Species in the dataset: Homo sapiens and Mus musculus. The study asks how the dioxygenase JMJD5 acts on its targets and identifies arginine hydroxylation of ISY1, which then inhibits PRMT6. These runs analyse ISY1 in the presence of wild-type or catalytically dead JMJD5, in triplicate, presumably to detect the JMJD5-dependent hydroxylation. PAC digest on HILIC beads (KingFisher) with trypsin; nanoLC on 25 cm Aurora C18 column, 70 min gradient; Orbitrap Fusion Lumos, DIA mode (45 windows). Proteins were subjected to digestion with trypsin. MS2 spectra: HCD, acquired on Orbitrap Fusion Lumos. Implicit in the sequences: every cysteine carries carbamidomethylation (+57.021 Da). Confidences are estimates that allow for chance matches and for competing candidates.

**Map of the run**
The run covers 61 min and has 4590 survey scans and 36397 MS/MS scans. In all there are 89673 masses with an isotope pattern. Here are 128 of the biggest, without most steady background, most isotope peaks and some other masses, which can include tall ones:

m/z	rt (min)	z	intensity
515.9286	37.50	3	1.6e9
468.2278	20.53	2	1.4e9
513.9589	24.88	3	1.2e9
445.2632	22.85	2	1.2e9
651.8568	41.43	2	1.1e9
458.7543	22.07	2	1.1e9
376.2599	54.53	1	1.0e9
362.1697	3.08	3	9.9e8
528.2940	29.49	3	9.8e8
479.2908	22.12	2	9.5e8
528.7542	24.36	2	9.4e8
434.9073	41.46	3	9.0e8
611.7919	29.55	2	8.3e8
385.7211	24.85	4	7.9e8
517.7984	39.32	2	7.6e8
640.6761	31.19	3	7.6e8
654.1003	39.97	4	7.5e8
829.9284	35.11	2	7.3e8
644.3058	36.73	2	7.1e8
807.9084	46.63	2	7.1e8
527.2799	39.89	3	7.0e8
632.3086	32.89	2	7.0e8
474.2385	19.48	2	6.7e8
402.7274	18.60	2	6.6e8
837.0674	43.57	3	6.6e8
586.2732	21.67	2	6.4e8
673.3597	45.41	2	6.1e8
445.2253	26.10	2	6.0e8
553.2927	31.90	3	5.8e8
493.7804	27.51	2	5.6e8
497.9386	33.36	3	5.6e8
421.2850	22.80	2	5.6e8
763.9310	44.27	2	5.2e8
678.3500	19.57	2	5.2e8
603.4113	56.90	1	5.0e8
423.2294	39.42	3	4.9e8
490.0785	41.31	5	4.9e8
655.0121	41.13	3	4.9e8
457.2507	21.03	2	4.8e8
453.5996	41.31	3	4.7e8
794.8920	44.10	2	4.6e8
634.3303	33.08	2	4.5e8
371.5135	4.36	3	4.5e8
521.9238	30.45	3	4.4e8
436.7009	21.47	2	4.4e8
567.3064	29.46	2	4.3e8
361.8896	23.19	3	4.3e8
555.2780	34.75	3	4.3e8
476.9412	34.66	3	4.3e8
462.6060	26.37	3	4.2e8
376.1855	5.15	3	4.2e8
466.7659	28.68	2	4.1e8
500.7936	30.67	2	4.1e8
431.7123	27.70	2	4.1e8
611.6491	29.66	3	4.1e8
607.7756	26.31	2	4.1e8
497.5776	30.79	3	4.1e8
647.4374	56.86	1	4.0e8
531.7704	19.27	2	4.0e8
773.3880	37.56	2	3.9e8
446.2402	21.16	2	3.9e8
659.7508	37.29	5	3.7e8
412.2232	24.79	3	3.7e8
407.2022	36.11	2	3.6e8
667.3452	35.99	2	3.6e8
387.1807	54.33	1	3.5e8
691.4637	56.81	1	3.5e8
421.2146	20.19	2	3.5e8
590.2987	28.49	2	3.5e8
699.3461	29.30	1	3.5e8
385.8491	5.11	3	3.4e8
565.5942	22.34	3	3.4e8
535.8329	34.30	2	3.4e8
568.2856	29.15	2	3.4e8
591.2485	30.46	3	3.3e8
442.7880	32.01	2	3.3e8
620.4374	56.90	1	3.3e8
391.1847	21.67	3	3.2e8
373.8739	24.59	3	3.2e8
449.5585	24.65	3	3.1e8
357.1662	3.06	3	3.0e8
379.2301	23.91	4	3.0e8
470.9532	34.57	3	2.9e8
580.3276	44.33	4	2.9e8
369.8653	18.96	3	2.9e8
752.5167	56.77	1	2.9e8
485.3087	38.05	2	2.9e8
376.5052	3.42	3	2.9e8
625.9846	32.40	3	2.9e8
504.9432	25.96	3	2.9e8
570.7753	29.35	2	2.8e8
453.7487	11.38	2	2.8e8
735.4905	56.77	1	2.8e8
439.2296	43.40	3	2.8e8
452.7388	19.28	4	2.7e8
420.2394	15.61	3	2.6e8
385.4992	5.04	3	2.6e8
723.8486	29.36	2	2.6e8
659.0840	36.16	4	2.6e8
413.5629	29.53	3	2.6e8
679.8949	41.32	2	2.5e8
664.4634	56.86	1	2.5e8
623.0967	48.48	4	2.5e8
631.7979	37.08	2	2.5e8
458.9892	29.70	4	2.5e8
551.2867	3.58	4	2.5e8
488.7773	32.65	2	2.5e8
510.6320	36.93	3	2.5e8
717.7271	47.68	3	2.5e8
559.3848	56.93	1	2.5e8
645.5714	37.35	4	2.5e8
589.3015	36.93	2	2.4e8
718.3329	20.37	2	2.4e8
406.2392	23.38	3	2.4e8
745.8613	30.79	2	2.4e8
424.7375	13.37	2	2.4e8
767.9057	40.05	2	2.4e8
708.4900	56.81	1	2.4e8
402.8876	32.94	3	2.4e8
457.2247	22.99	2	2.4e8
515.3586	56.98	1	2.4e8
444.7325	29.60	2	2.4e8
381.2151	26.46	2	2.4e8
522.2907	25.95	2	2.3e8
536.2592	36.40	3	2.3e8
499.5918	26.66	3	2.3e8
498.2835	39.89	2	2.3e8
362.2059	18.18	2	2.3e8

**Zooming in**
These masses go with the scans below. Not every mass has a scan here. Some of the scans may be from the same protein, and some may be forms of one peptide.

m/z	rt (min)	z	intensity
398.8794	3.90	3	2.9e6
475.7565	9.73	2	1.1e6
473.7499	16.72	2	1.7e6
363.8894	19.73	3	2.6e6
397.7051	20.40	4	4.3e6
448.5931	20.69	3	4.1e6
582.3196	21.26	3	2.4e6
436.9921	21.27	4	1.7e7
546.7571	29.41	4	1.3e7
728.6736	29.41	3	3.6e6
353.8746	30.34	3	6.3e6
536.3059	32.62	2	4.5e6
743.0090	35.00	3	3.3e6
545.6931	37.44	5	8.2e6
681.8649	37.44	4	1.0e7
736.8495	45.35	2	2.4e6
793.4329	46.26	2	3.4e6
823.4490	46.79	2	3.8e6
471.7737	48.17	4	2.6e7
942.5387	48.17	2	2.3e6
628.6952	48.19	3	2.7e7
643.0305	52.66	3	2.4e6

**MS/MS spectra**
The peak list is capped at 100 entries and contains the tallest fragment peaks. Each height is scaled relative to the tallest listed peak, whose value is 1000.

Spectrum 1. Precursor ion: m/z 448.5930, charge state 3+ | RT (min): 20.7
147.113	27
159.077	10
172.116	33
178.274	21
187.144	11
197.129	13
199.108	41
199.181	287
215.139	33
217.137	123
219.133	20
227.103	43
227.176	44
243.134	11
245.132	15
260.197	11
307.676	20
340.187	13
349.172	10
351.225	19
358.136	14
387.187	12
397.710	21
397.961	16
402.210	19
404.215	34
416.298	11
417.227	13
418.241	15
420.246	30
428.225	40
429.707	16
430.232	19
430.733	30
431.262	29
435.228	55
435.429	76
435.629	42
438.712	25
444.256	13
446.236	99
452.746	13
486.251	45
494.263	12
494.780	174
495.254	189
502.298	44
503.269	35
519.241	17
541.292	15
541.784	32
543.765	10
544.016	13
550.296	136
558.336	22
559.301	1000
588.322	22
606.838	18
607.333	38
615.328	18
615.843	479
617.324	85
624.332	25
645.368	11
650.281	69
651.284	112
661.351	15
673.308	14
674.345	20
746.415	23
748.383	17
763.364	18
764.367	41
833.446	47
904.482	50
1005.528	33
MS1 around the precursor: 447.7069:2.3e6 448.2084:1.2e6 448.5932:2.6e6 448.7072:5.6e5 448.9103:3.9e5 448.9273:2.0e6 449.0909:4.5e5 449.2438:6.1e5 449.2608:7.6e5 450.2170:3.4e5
Assigned peaks:
147.113 y1
159.077 internal TG
199.181 a2
215.139 internal IE-CO
227.176 b2
243.134 internal IE
260.197 y2
351.225 y5++
416.298 y3
444.256 y7++
494.780 y8++
550.296 y9-H2O++
559.301 y9++
606.838 y10-H2O++
607.333 y10-NH3++
615.843 y10++
Assignment: LIETGERERLK (high)

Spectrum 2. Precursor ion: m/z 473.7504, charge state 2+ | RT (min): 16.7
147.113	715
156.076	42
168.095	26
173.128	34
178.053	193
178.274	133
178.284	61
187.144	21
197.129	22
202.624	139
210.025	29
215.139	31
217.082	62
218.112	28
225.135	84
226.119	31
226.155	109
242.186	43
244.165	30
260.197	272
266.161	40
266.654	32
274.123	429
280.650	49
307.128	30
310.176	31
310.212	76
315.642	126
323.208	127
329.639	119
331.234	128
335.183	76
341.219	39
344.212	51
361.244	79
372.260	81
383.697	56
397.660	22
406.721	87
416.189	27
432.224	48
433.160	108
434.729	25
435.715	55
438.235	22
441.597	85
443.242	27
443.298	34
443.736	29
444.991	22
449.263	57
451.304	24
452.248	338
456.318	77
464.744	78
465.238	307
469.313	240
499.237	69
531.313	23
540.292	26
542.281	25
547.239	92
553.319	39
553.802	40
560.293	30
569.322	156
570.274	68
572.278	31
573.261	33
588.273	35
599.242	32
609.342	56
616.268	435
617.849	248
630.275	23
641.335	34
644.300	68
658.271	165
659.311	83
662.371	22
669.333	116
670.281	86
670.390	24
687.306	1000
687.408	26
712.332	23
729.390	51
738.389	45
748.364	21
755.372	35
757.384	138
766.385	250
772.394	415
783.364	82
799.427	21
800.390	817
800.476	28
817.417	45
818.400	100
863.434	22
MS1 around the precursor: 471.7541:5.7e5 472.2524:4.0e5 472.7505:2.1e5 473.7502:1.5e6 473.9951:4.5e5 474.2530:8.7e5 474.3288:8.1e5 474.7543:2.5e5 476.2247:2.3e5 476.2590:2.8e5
Assigned peaks: no ion series assigned
Assignment: no peptide assigned

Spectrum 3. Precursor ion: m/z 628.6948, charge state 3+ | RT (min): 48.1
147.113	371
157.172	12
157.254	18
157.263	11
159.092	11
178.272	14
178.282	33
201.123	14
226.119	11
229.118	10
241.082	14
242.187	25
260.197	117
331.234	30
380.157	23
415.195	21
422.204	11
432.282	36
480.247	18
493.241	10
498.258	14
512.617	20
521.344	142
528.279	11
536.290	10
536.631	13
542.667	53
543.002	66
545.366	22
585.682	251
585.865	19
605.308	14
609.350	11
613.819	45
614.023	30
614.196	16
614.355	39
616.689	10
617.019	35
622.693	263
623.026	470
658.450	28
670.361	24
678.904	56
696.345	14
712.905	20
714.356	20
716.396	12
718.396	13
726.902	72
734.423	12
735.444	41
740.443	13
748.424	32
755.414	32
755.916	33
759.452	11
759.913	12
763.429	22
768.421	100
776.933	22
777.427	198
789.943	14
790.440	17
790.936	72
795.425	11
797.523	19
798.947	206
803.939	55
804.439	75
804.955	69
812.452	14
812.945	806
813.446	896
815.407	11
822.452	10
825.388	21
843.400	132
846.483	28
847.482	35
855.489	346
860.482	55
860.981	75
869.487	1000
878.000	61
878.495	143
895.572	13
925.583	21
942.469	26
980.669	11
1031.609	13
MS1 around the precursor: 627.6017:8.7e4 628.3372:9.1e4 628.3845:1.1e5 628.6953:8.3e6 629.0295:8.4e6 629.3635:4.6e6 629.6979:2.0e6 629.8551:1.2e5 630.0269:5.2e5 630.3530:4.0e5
Assigned peaks:
147.113 y1
159.092 imm W
201.123 internal EV-CO
229.118 internal EV
241.082 b2-H2O
242.187 y2-H2O
260.197 y2
331.234 y3
415.195 b3
422.204 b6++
432.282 y4
521.344 y9++
528.279 b4
542.667 y13+++
543.002 y13+++ 13C
545.366 y5
585.682 y14+++
585.865 y10++
605.308 b9-NH3++
613.819 b9++
622.693 precursor-H2O+++
623.026 precursor-NH3+++
658.450 y6
670.361 b10++
678.904 y11++
696.345 b5-H2O
714.356 b5
718.396 b11-NH3++
726.902 b11++
735.444 y12++
768.421 b12-H2O++
777.427 b12++
797.523 y7-NH3
803.939 b13-H2O++
804.439 b13-NH3++
812.945 b13++
813.446 b13++ 13C
815.407 a6
825.388 b6-H2O
843.400 b6
860.482 b14-H2O++
860.981 b14-NH3++
869.487 b14++
925.583 y8-NH3
942.469 b7
Assignment: EERLWEVQRILTALK (high)

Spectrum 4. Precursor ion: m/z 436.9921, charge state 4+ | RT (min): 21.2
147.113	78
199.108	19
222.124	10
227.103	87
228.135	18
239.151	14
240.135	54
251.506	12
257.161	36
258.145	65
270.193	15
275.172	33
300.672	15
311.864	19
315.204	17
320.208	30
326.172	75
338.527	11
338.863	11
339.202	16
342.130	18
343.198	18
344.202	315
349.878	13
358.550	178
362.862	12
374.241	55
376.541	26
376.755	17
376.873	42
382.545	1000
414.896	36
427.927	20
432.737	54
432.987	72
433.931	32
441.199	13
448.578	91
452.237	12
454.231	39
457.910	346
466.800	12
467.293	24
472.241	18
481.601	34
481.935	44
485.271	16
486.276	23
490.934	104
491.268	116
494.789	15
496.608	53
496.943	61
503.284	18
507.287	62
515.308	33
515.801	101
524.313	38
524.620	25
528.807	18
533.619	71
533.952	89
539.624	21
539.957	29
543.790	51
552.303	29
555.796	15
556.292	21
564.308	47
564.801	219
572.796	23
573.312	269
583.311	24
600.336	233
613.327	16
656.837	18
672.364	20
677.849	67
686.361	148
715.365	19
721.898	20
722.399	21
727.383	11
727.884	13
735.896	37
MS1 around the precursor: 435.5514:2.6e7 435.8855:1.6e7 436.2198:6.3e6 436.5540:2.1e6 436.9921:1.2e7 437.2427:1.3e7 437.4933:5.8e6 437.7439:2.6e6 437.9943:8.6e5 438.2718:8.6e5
Assigned peaks:
147.113 y1
199.108 internal PE-CO
227.103 internal PE
228.135 internal VQ
251.506 b6+++
257.161 y2-H2O
258.145 y2-NH3
270.193 b2
275.172 y2
300.672 y5++
326.172 internal PEV
342.130 internal DPE
344.202 b8+++
374.241 y3
376.755 b6++
382.545 b9+++
414.896 b10+++
432.737 precursor-NH3++++
432.987 precursor-NH3++++ 13C
441.199 internal DPEV
454.231 internal PEVQ
457.910 b11+++
485.271 y4-H2O
490.934 b12+++
491.268 b12+++ 13C
503.284 y4
507.287 b8-NH3++
515.801 b8++
533.619 b13+++
533.952 b13+++ 13C
564.308 b9-H2O++
564.801 b9-NH3++
573.312 b9++
583.311 y5-NH3
600.336 y5
613.327 b10-NH3++
677.849 b11-NH3++
686.361 b11++
715.365 y6
727.383 b12-NH3++
727.884 b12-NH3++ 13C
735.896 b12++
Assignment: RLIGRRYDDPEVQK (high)

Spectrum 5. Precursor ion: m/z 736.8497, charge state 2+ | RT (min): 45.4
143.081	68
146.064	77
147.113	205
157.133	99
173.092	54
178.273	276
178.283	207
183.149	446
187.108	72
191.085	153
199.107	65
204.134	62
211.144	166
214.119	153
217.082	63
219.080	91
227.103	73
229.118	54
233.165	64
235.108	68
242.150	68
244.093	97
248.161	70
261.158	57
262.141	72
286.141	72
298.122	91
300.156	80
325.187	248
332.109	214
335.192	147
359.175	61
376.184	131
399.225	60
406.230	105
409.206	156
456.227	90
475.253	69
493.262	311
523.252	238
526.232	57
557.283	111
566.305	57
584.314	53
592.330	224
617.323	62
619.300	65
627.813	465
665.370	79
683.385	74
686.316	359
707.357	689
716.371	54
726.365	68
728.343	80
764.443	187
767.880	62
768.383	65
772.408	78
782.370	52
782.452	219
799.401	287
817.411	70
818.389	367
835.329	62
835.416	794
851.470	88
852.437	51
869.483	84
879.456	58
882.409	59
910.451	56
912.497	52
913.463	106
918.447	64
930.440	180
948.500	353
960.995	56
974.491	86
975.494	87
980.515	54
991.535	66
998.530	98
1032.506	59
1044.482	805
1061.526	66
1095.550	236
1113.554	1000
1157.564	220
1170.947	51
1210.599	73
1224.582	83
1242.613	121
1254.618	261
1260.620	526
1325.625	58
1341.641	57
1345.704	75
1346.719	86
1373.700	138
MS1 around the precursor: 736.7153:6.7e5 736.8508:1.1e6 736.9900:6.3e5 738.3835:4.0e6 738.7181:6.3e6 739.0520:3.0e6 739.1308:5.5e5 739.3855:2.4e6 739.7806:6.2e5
Assigned peaks:
147.113 y1
191.085 a2
219.080 b2
262.141 y2
298.122 b3-H2O
325.187 internal PIN
359.175 internal INM
376.184 y3
456.227 internal PINM
523.252 y4
526.232 b5-NH3
619.300 y10-NH3++
627.813 y10++
686.316 y5
728.343 precursor-NH3++
782.370 y6-NH3
799.401 y6
930.440 y7
1044.482 y8
1157.564 y9
1254.618 y10
1341.641 y11
Assignment: MSPINMLYFNDK (high)

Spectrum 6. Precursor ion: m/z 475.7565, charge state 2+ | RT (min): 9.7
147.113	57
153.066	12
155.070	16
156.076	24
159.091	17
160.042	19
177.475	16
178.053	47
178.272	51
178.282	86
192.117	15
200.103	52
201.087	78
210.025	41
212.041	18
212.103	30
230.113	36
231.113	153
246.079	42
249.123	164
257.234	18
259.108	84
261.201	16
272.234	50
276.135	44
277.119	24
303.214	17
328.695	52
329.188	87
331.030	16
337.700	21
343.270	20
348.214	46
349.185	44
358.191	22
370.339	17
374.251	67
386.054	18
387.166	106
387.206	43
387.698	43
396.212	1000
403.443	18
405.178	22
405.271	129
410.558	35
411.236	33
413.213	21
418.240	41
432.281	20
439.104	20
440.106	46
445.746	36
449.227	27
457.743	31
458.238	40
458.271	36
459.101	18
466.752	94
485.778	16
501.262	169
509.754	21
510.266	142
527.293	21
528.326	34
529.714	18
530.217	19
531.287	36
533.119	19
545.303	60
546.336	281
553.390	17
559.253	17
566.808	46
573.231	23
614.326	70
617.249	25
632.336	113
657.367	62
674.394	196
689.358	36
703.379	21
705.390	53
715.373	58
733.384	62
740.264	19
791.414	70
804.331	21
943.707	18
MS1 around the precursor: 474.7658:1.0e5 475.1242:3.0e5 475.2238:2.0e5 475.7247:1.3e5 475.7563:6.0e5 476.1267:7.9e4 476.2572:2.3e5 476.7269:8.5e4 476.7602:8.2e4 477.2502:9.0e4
Assigned peaks:
147.113 y1
249.123 a2
259.108 b2-H2O
277.119 b2
303.214 y2
328.695 y6-H2O++
329.188 y6-NH3++
337.700 y6++
374.251 y3
387.166 b3-H2O
405.178 b3
411.236 y7++
458.271 y4-NH3
466.752 precursor-H2O++
528.326 y5-H2O
546.336 y5
559.253 b5-H2O
657.367 y6-NH3
674.394 y6
Assignment: EFQATARK (high)

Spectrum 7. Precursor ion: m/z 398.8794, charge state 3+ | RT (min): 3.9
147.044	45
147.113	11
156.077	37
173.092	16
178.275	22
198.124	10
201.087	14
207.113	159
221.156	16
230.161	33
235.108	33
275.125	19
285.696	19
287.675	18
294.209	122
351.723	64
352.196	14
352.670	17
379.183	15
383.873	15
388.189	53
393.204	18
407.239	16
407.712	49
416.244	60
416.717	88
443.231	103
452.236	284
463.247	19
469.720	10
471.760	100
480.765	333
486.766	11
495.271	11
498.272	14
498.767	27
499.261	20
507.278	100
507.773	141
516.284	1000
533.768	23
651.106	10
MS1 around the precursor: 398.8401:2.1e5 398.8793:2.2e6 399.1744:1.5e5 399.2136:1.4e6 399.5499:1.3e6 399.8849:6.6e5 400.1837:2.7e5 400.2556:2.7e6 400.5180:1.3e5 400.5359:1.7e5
Assigned peaks:
147.113 y1
173.092 internal AE-CO
201.087 internal AE
207.113 a2
235.108 b2
285.696 y4-NH3++
294.209 y4++
351.723 y5++
393.204 precursor-NH3+++
407.239 y6-H2O++
416.244 y6++
471.760 y7-H2O++
480.765 y7++
507.278 y8-H2O++
507.773 y8-NH3++
516.284 y8++
Assignment: YAEEDRRKK (high)

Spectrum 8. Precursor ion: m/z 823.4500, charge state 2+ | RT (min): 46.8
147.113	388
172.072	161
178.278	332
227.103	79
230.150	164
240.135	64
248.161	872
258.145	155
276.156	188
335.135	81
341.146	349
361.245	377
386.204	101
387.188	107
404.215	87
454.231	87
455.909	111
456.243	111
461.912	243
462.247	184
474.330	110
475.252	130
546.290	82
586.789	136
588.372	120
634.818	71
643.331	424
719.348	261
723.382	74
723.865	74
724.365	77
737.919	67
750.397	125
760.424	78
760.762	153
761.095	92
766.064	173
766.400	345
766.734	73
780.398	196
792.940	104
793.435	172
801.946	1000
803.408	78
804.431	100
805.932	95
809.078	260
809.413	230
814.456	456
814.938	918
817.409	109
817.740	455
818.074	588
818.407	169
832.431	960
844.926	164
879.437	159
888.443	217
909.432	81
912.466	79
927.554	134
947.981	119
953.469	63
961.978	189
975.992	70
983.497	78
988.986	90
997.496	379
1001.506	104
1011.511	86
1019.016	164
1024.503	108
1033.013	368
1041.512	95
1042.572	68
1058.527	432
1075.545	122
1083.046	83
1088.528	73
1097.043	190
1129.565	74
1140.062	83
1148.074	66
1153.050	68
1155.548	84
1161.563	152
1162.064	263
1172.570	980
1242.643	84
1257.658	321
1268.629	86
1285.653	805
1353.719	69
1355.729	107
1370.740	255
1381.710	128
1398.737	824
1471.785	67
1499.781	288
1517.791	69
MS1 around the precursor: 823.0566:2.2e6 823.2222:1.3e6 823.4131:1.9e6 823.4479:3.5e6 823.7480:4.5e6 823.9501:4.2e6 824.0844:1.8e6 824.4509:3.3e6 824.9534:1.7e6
Assigned peaks:
147.113 y1
172.072 b1
227.103 internal PE
230.150 y2-H2O
248.161 y2
335.135 b2
341.146 internal PEN
361.245 y3
454.231 internal LPEN
456.243 b7-H2O++
474.330 y4
586.789 b9++
588.372 y5
634.818 b10-NH3++
643.331 b10++
719.348 b5
737.919 y12++
750.397 b12++
804.431 a6
814.938 precursor-NH3++
832.431 b6
912.466 b7-NH3
927.554 y8
1042.572 y9
1058.527 b8
1155.548 b9-NH3
1172.570 b9
1257.658 a10
1268.629 b10-NH3
1285.653 b10
1370.740 a11
1381.710 b11-NH3
1398.737 b11
1471.785 a12
1499.781 b12
Assignment: [Carbamyl]-QYLRDLPENLLTK (fairly high)

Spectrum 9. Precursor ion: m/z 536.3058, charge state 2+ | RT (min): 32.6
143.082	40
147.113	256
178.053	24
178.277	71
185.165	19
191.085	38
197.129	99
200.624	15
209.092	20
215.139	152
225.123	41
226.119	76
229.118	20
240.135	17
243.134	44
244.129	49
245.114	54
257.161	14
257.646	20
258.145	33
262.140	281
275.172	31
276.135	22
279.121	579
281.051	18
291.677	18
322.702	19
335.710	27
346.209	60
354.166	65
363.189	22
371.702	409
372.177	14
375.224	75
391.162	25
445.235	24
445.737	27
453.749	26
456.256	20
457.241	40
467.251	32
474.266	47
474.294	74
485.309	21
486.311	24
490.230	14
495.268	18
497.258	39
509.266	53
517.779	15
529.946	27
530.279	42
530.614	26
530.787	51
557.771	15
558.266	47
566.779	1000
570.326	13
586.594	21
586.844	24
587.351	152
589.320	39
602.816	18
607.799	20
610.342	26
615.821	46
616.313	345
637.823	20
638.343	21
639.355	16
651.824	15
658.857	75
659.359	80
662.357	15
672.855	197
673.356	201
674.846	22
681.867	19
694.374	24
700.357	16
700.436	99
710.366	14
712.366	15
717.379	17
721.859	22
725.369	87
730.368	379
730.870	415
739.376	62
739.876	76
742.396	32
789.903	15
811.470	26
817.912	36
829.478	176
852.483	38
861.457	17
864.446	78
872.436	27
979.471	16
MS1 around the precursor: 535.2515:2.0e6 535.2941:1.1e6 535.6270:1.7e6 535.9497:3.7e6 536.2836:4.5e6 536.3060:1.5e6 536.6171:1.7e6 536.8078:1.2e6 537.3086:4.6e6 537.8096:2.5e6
Assigned peaks:
147.113 y1
215.139 a2
225.123 b2-H2O
243.134 b2
257.161 y2-H2O
258.145 y2-NH3
275.172 y2
346.209 y3
354.166 b3-H2O
372.177 b3
456.256 y4-H2O
457.241 y4-NH3
467.251 b4-H2O
474.266 y4
570.326 y5-NH3
587.351 y5
700.436 y6
811.470 y7-H2O
829.478 y7
Assignment: EIELLQAQK (high)

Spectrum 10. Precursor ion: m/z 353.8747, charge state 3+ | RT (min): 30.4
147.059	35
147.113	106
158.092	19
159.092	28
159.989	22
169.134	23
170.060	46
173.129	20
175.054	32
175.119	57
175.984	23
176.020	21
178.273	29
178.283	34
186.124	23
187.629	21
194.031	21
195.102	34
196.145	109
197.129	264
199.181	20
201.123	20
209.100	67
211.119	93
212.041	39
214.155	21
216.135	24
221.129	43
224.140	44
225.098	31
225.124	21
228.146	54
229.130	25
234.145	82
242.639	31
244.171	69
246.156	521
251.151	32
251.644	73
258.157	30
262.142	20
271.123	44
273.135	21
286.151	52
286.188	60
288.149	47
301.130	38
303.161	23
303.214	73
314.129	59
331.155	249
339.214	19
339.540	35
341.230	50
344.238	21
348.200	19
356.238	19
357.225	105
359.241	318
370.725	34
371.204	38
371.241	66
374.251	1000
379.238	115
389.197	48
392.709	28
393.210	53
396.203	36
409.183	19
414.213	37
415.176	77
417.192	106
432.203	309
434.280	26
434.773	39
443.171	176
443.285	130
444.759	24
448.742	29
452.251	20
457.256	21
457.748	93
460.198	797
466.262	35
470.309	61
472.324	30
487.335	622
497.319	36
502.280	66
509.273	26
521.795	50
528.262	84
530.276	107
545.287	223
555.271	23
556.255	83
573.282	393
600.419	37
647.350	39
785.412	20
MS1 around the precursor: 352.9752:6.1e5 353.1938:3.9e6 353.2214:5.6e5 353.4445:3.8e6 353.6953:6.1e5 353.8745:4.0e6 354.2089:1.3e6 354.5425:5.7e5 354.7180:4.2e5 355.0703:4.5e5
Assigned peaks:
147.059 a1
147.113 y1
175.054 b1
187.629 y3++
228.146 internal AR
244.171 y4++
258.157 internal RE-CO
286.151 internal RE
286.188 y2-NH3
303.161 a2
303.214 y2
314.129 b2-NH3
331.155 b2
341.230 internal LAR
348.200 precursor-NH3+++
357.225 y3-NH3
374.251 y3
432.203 a3
434.280 y7-H2O++
434.773 y7-NH3++
443.171 b3-NH3
443.285 y7++
448.742 b7-NH3++
457.256 b7++
460.198 b3
470.309 y4-NH3
487.335 y4
545.287 a4
555.271 b4-H2O
556.255 b4-NH3
573.282 b4
600.419 y5
Assignment: [Carbamyl]-MRELLARK (fairly high)

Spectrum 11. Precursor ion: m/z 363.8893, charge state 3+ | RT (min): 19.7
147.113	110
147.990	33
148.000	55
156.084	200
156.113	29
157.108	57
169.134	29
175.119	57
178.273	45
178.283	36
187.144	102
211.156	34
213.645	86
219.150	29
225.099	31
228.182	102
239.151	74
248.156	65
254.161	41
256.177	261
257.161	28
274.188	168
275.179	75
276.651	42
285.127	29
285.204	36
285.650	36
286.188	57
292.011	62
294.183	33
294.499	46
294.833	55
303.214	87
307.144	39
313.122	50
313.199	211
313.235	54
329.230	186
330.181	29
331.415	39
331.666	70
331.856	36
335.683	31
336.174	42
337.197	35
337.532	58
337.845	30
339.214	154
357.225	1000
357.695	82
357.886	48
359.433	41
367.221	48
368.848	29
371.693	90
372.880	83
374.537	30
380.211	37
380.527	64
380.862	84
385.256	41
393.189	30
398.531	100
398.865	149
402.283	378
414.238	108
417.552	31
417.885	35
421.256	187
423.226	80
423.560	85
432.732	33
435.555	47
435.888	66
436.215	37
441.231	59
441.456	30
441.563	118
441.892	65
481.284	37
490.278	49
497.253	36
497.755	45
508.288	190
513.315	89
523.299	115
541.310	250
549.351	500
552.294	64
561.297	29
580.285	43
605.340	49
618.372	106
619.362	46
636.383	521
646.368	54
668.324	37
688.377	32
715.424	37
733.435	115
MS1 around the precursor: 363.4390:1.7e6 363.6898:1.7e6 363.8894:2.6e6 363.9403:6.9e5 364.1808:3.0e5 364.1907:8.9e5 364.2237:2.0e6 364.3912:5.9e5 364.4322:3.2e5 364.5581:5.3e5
Assigned peaks:
147.113 y1
228.182 a2
239.151 b2-NH3
256.177 b2
275.179 y4++
285.204 y2-H2O
286.188 y2-NH3
303.214 y2
329.230 a3
339.214 b3-H2O
357.225 b3
357.886 precursor-H2O+++
367.221 y6++
385.256 y3-NH3
402.283 y3
490.278 internal SFVR
513.315 a5
523.299 b5-H2O
541.310 b5
549.351 y4
618.372 y5-H2O
619.362 y5-NH3
636.383 y5
688.377 b6
715.424 y6-H2O
733.435 y6
Assignment: RVTPSFVRK (high)

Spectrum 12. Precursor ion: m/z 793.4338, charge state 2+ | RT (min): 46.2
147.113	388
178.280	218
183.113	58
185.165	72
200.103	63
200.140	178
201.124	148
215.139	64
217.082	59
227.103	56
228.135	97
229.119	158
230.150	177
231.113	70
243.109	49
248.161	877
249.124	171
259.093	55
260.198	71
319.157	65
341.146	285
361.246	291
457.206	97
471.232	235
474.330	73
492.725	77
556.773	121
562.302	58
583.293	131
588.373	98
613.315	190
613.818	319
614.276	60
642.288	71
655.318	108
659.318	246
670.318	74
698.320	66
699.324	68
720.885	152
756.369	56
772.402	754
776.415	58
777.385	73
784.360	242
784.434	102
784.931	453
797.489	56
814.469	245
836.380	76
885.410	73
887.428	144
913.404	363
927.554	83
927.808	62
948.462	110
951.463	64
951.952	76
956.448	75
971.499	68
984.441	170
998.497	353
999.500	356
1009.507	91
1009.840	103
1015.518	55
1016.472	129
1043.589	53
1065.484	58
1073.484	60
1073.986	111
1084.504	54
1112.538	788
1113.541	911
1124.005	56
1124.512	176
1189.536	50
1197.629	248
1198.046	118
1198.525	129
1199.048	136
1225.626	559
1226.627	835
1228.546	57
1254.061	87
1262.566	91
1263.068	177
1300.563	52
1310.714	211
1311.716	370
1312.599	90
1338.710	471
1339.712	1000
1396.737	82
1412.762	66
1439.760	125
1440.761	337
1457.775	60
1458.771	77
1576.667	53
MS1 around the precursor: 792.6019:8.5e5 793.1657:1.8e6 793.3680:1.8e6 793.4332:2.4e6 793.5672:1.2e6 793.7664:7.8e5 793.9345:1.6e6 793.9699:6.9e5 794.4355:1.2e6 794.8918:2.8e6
Against scan 8, the neutral mass is about 60.03 Da lighter. The peaks in common include scan 8's y1, y2, y3, y4, y5 and y8. Moved by the same mass, divided by the ion's charge: that scan's b5 to 659.318, b6 to 772.402, b8 to 998.497, b9 to 1112.538, b9++ to 556.773.
Assigned peaks:
147.113 y1
230.150 y2-H2O
248.161 y2
341.146 internal PEN
361.246 y3
474.330 y4
556.773 b9++
588.373 y5
613.315 b10++
642.288 b5-NH3
659.318 b5
772.402 b6
784.434 precursor-H2O++
814.469 y7
927.554 y8
998.497 b8
999.500 b8 13C
1112.538 b9
1113.541 b9 13C
1197.629 a10
1225.626 b10
1226.627 b10 13C
1310.714 a11
1338.710 b11
1439.760 b12
Assignment: [Gln->pyro-Glu]-QYLRDLPENLLTK (high)
Probable co-eluting peptide: ARENPSEEAQNLVEFTDEEGYGRYLDLHDCYLK (5+), giving y2 260.198, b4 471.232, y4 583.293, b6 655.318, y5 698.320, b7 784.360, b8 913.404, y7 948.462, b9 984.441

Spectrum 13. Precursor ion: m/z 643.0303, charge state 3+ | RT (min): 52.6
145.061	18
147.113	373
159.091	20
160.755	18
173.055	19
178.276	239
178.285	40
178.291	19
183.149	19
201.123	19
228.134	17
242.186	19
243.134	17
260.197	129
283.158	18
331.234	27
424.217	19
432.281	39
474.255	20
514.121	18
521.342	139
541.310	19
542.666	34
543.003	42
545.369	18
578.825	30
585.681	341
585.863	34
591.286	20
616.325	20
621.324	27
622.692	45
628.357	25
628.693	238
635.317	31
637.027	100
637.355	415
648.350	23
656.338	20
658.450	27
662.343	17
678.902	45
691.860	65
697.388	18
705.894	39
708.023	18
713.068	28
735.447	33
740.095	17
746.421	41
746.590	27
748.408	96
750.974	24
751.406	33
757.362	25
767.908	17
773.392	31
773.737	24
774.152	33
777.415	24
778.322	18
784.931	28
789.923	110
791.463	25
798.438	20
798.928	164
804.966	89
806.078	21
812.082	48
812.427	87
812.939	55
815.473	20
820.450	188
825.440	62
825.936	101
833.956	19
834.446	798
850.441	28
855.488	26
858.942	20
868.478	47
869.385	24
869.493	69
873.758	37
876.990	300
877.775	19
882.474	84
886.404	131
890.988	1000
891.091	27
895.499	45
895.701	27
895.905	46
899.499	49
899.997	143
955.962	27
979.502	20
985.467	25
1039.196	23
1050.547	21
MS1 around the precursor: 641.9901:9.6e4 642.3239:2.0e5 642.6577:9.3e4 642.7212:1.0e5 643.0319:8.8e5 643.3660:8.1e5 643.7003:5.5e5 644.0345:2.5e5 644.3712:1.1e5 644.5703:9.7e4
Against scan 3, the neutral mass is about 43.01 Da heavier. Recurring here: scan 3's y5, y6, y9++, y10++, y11++, y12++, y13+++ and y14+++. Moved by the same mass, divided by the ion's charge: that scan's b5 to 757.362, b6 to 886.404, b7 to 985.467, b9++ to 635.317, b10++ to 691.860.
Assigned peaks:
145.061 a1
147.113 y1
159.091 imm W
173.055 b1
228.134 internal VQ
242.186 y2-H2O
260.197 y2
331.234 y3
432.281 y4
521.342 y9++
542.666 y13+++
543.003 y13+++ 13C
545.369 y5
585.681 y14+++
585.863 y10++
635.317 b9++
637.027 precursor-H2O+++
637.355 precursor-NH3+++
658.450 y6
678.902 y11++
691.860 b10++
735.447 y12++
748.408 b11++
757.362 b5
789.923 b12-H2O++
798.928 b12++
825.440 b13-H2O++
825.936 b13-NH3++
834.446 b13++
869.385 b6-NH3
882.474 b14-NH3++
886.404 b6
890.988 b14++
985.467 b7
Assignment: [Carbamyl]-EERLWEVQRILTALK (medium)

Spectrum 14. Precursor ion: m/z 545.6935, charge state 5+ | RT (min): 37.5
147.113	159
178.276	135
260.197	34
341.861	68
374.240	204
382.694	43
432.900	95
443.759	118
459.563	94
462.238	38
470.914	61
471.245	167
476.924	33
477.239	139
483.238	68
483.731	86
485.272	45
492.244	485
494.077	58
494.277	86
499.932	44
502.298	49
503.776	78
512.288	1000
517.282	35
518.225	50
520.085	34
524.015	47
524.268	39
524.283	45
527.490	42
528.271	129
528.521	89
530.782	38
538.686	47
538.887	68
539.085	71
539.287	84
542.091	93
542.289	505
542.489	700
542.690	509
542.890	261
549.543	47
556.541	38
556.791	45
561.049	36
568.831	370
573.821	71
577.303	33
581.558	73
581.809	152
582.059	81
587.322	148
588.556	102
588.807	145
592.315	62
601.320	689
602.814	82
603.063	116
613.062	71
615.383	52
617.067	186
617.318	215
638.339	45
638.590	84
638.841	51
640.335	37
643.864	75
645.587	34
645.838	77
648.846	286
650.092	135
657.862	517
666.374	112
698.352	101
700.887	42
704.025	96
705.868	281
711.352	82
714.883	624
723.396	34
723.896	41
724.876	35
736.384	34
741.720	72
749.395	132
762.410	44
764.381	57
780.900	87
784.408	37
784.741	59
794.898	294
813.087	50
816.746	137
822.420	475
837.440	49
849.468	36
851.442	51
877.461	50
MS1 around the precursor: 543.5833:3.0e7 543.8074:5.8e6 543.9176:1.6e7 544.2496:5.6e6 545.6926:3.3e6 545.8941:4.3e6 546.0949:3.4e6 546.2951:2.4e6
Assigned peaks:
147.113 y1
260.197 y2
341.861 y9+++
374.240 y4
432.900 y11+++
443.759 y8++
462.238 b7-H2O++
470.914 y12+++
471.245 b7++
476.924 b11+++
485.272 y5-NH3
494.077 y20^5
494.277 y20^5 13C
502.298 y5
503.776 y9-NH3++
512.288 y9++
542.091 precursor-H2O^5
542.289 precursor-NH3^5
542.489 precursor-NH3^5 13C
542.690 precursor-NH3^5 13C2
542.890 precursor-NH3^5 13C3
568.831 y10++
592.315 b9-H2O++
601.320 b9++
615.383 y6
638.339 y16+++
640.335 y11-NH3++
648.846 y11++
657.862 b10++
666.374 b5-H2O
704.025 b16+++
705.868 y12++
714.883 b11++
741.720 b17+++
762.410 y13++
784.408 b18+++
784.741 b18+++ 13C
794.898 b12++
822.420 b20+++
851.442 b13++
Assignment: EEIRRQEFLLNCLHRDLQGGIK (high)

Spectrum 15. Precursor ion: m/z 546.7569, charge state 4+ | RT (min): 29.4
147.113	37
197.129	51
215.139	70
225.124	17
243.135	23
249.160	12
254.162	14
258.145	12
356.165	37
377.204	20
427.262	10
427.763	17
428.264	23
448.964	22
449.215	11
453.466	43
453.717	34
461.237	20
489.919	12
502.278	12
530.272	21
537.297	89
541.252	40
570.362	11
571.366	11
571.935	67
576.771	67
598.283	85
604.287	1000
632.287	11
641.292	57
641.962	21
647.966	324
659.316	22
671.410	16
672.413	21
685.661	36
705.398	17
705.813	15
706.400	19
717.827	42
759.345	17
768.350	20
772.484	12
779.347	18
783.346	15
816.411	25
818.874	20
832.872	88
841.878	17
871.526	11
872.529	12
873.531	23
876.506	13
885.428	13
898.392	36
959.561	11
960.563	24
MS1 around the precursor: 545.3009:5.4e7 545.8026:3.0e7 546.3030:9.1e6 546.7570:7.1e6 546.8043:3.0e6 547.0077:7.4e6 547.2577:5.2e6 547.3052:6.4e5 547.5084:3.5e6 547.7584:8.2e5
Assigned peaks:
147.113 y1
215.139 a2
225.124 b2-H2O
243.135 b2
254.162 internal PR
258.145 y2-H2O
356.165 b3-H2O
377.204 y3
453.466 y15++++
453.717 y15++++ 13C
461.237 y8++
530.272 internal PRFE
541.252 y9++
571.935 y14+++
576.771 y10++
604.287 y15+++
641.292 y11++
647.966 y16+++
659.316 internal PRFEE
685.661 y17+++
705.813 y12++
779.347 y13++
885.428 b7-H2O
Assignment: ELMPRFEEACGRTTETEK (high)

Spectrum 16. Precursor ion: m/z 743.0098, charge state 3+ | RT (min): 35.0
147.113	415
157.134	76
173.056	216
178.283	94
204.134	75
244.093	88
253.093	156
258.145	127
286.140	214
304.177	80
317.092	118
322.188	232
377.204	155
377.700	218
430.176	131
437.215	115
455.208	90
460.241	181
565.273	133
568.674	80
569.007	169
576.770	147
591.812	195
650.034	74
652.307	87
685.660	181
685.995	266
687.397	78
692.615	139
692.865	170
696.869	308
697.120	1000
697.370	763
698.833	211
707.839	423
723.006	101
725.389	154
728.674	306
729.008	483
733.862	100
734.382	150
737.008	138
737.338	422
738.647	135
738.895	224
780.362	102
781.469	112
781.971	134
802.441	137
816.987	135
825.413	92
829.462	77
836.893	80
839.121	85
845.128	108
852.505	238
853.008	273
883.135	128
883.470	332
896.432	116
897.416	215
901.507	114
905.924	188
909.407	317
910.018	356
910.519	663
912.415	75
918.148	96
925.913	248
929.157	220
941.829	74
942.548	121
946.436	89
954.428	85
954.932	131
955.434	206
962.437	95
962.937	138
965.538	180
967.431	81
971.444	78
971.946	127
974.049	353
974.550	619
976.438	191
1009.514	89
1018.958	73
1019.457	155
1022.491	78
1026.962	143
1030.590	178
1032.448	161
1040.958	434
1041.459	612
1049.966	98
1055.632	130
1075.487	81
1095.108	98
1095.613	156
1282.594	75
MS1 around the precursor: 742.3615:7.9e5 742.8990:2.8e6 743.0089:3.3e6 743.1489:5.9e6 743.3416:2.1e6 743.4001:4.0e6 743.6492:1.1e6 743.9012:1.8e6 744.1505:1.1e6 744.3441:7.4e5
Assigned peaks:
147.113 y1
173.056 b1
258.145 a2
286.140 b2
377.204 y3
576.770 y10++
685.660 y17+++
685.995 y17+++ 13C
737.008 precursor-H2O+++
737.338 precursor-NH3+++
897.416 y15-NH3++
905.924 y15++
925.913 b15++
962.437 y16-H2O++
962.937 y16-NH3++
967.431 b16-H2O++
971.444 y16++
971.946 y16++ 13C
976.438 b16++
1032.448 b17-NH3++
1040.958 b17++
1041.459 b17++ 13C
1075.487 b8
Assignment: [Carbamyl]-ELMPRFEEACGRTTETEK (low)

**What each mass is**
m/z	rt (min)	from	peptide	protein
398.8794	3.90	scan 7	YAEEDRRKK	HSPA9
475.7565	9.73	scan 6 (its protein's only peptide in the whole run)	EFQATARK	ACADM (rests on one peptide)
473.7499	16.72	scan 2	no label	-
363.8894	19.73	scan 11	RVTPSFVRK	MYO5C
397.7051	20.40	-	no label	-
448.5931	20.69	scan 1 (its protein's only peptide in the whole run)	LIETGERERLK	ENY2 (rests on one peptide)
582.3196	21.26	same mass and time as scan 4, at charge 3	RLIGRRYDDPEVQK	HSPA9
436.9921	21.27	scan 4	RLIGRRYDDPEVQK	HSPA9
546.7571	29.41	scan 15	ELMPRFEEACGRTTETEK	RALBP1
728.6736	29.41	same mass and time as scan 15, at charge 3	ELMPRFEEACGRTTETEK	RALBP1
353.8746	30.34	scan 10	[Carbamyl]-MRELLARK	HSPA9
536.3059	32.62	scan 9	EIELLQAQK	MYO5C
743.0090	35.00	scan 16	[Carbamyl]-ELMPRFEEACGRTTETEK (only a guess)	RALBP1, if the peptide is right
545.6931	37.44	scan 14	EEIRRQEFLLNCLHRDLQGGIK	RALBP1
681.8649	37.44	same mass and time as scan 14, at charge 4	EEIRRQEFLLNCLHRDLQGGIK	RALBP1
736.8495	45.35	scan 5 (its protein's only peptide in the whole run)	MSPINMLYFNDK	GDF11 (rests on one peptide)
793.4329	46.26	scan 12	[Gln->pyro-Glu]-QYLRDLPENLLTK	RALBP1
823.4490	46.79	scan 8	[Carbamyl]-QYLRDLPENLLTK	RALBP1
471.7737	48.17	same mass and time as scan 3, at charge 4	EERLWEVQRILTALK	RALBP1
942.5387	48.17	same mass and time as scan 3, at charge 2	EERLWEVQRILTALK	RALBP1
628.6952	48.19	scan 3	EERLWEVQRILTALK	RALBP1
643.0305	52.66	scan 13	[Carbamyl]-EERLWEVQRILTALK (uncertain)	RALBP1, if the peptide is right

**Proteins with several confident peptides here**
- Scans 3, 8, 12, 14 and 15: 4 peptides of RalA-binding protein 1 (RALBP1, Q15311). These scans cover residues 269-299, 400-421 and 426-440 of its 655 residues. Scans 13 and 16 may belong here too.
- Scans 4, 7 and 10: 3 peptides of Stress-70 protein, mitochondrial (HSPA9, P38646). These scans cover residues 122-135, 568-576 and 618-625 of its 679 residues.
- Scans 9 and 11: 2 peptides of Unconventional myosin-Vc (MYO5C, Q9NQX4). These scans cover residues 1077-1085 and 1682-1690 of its 1742 residues.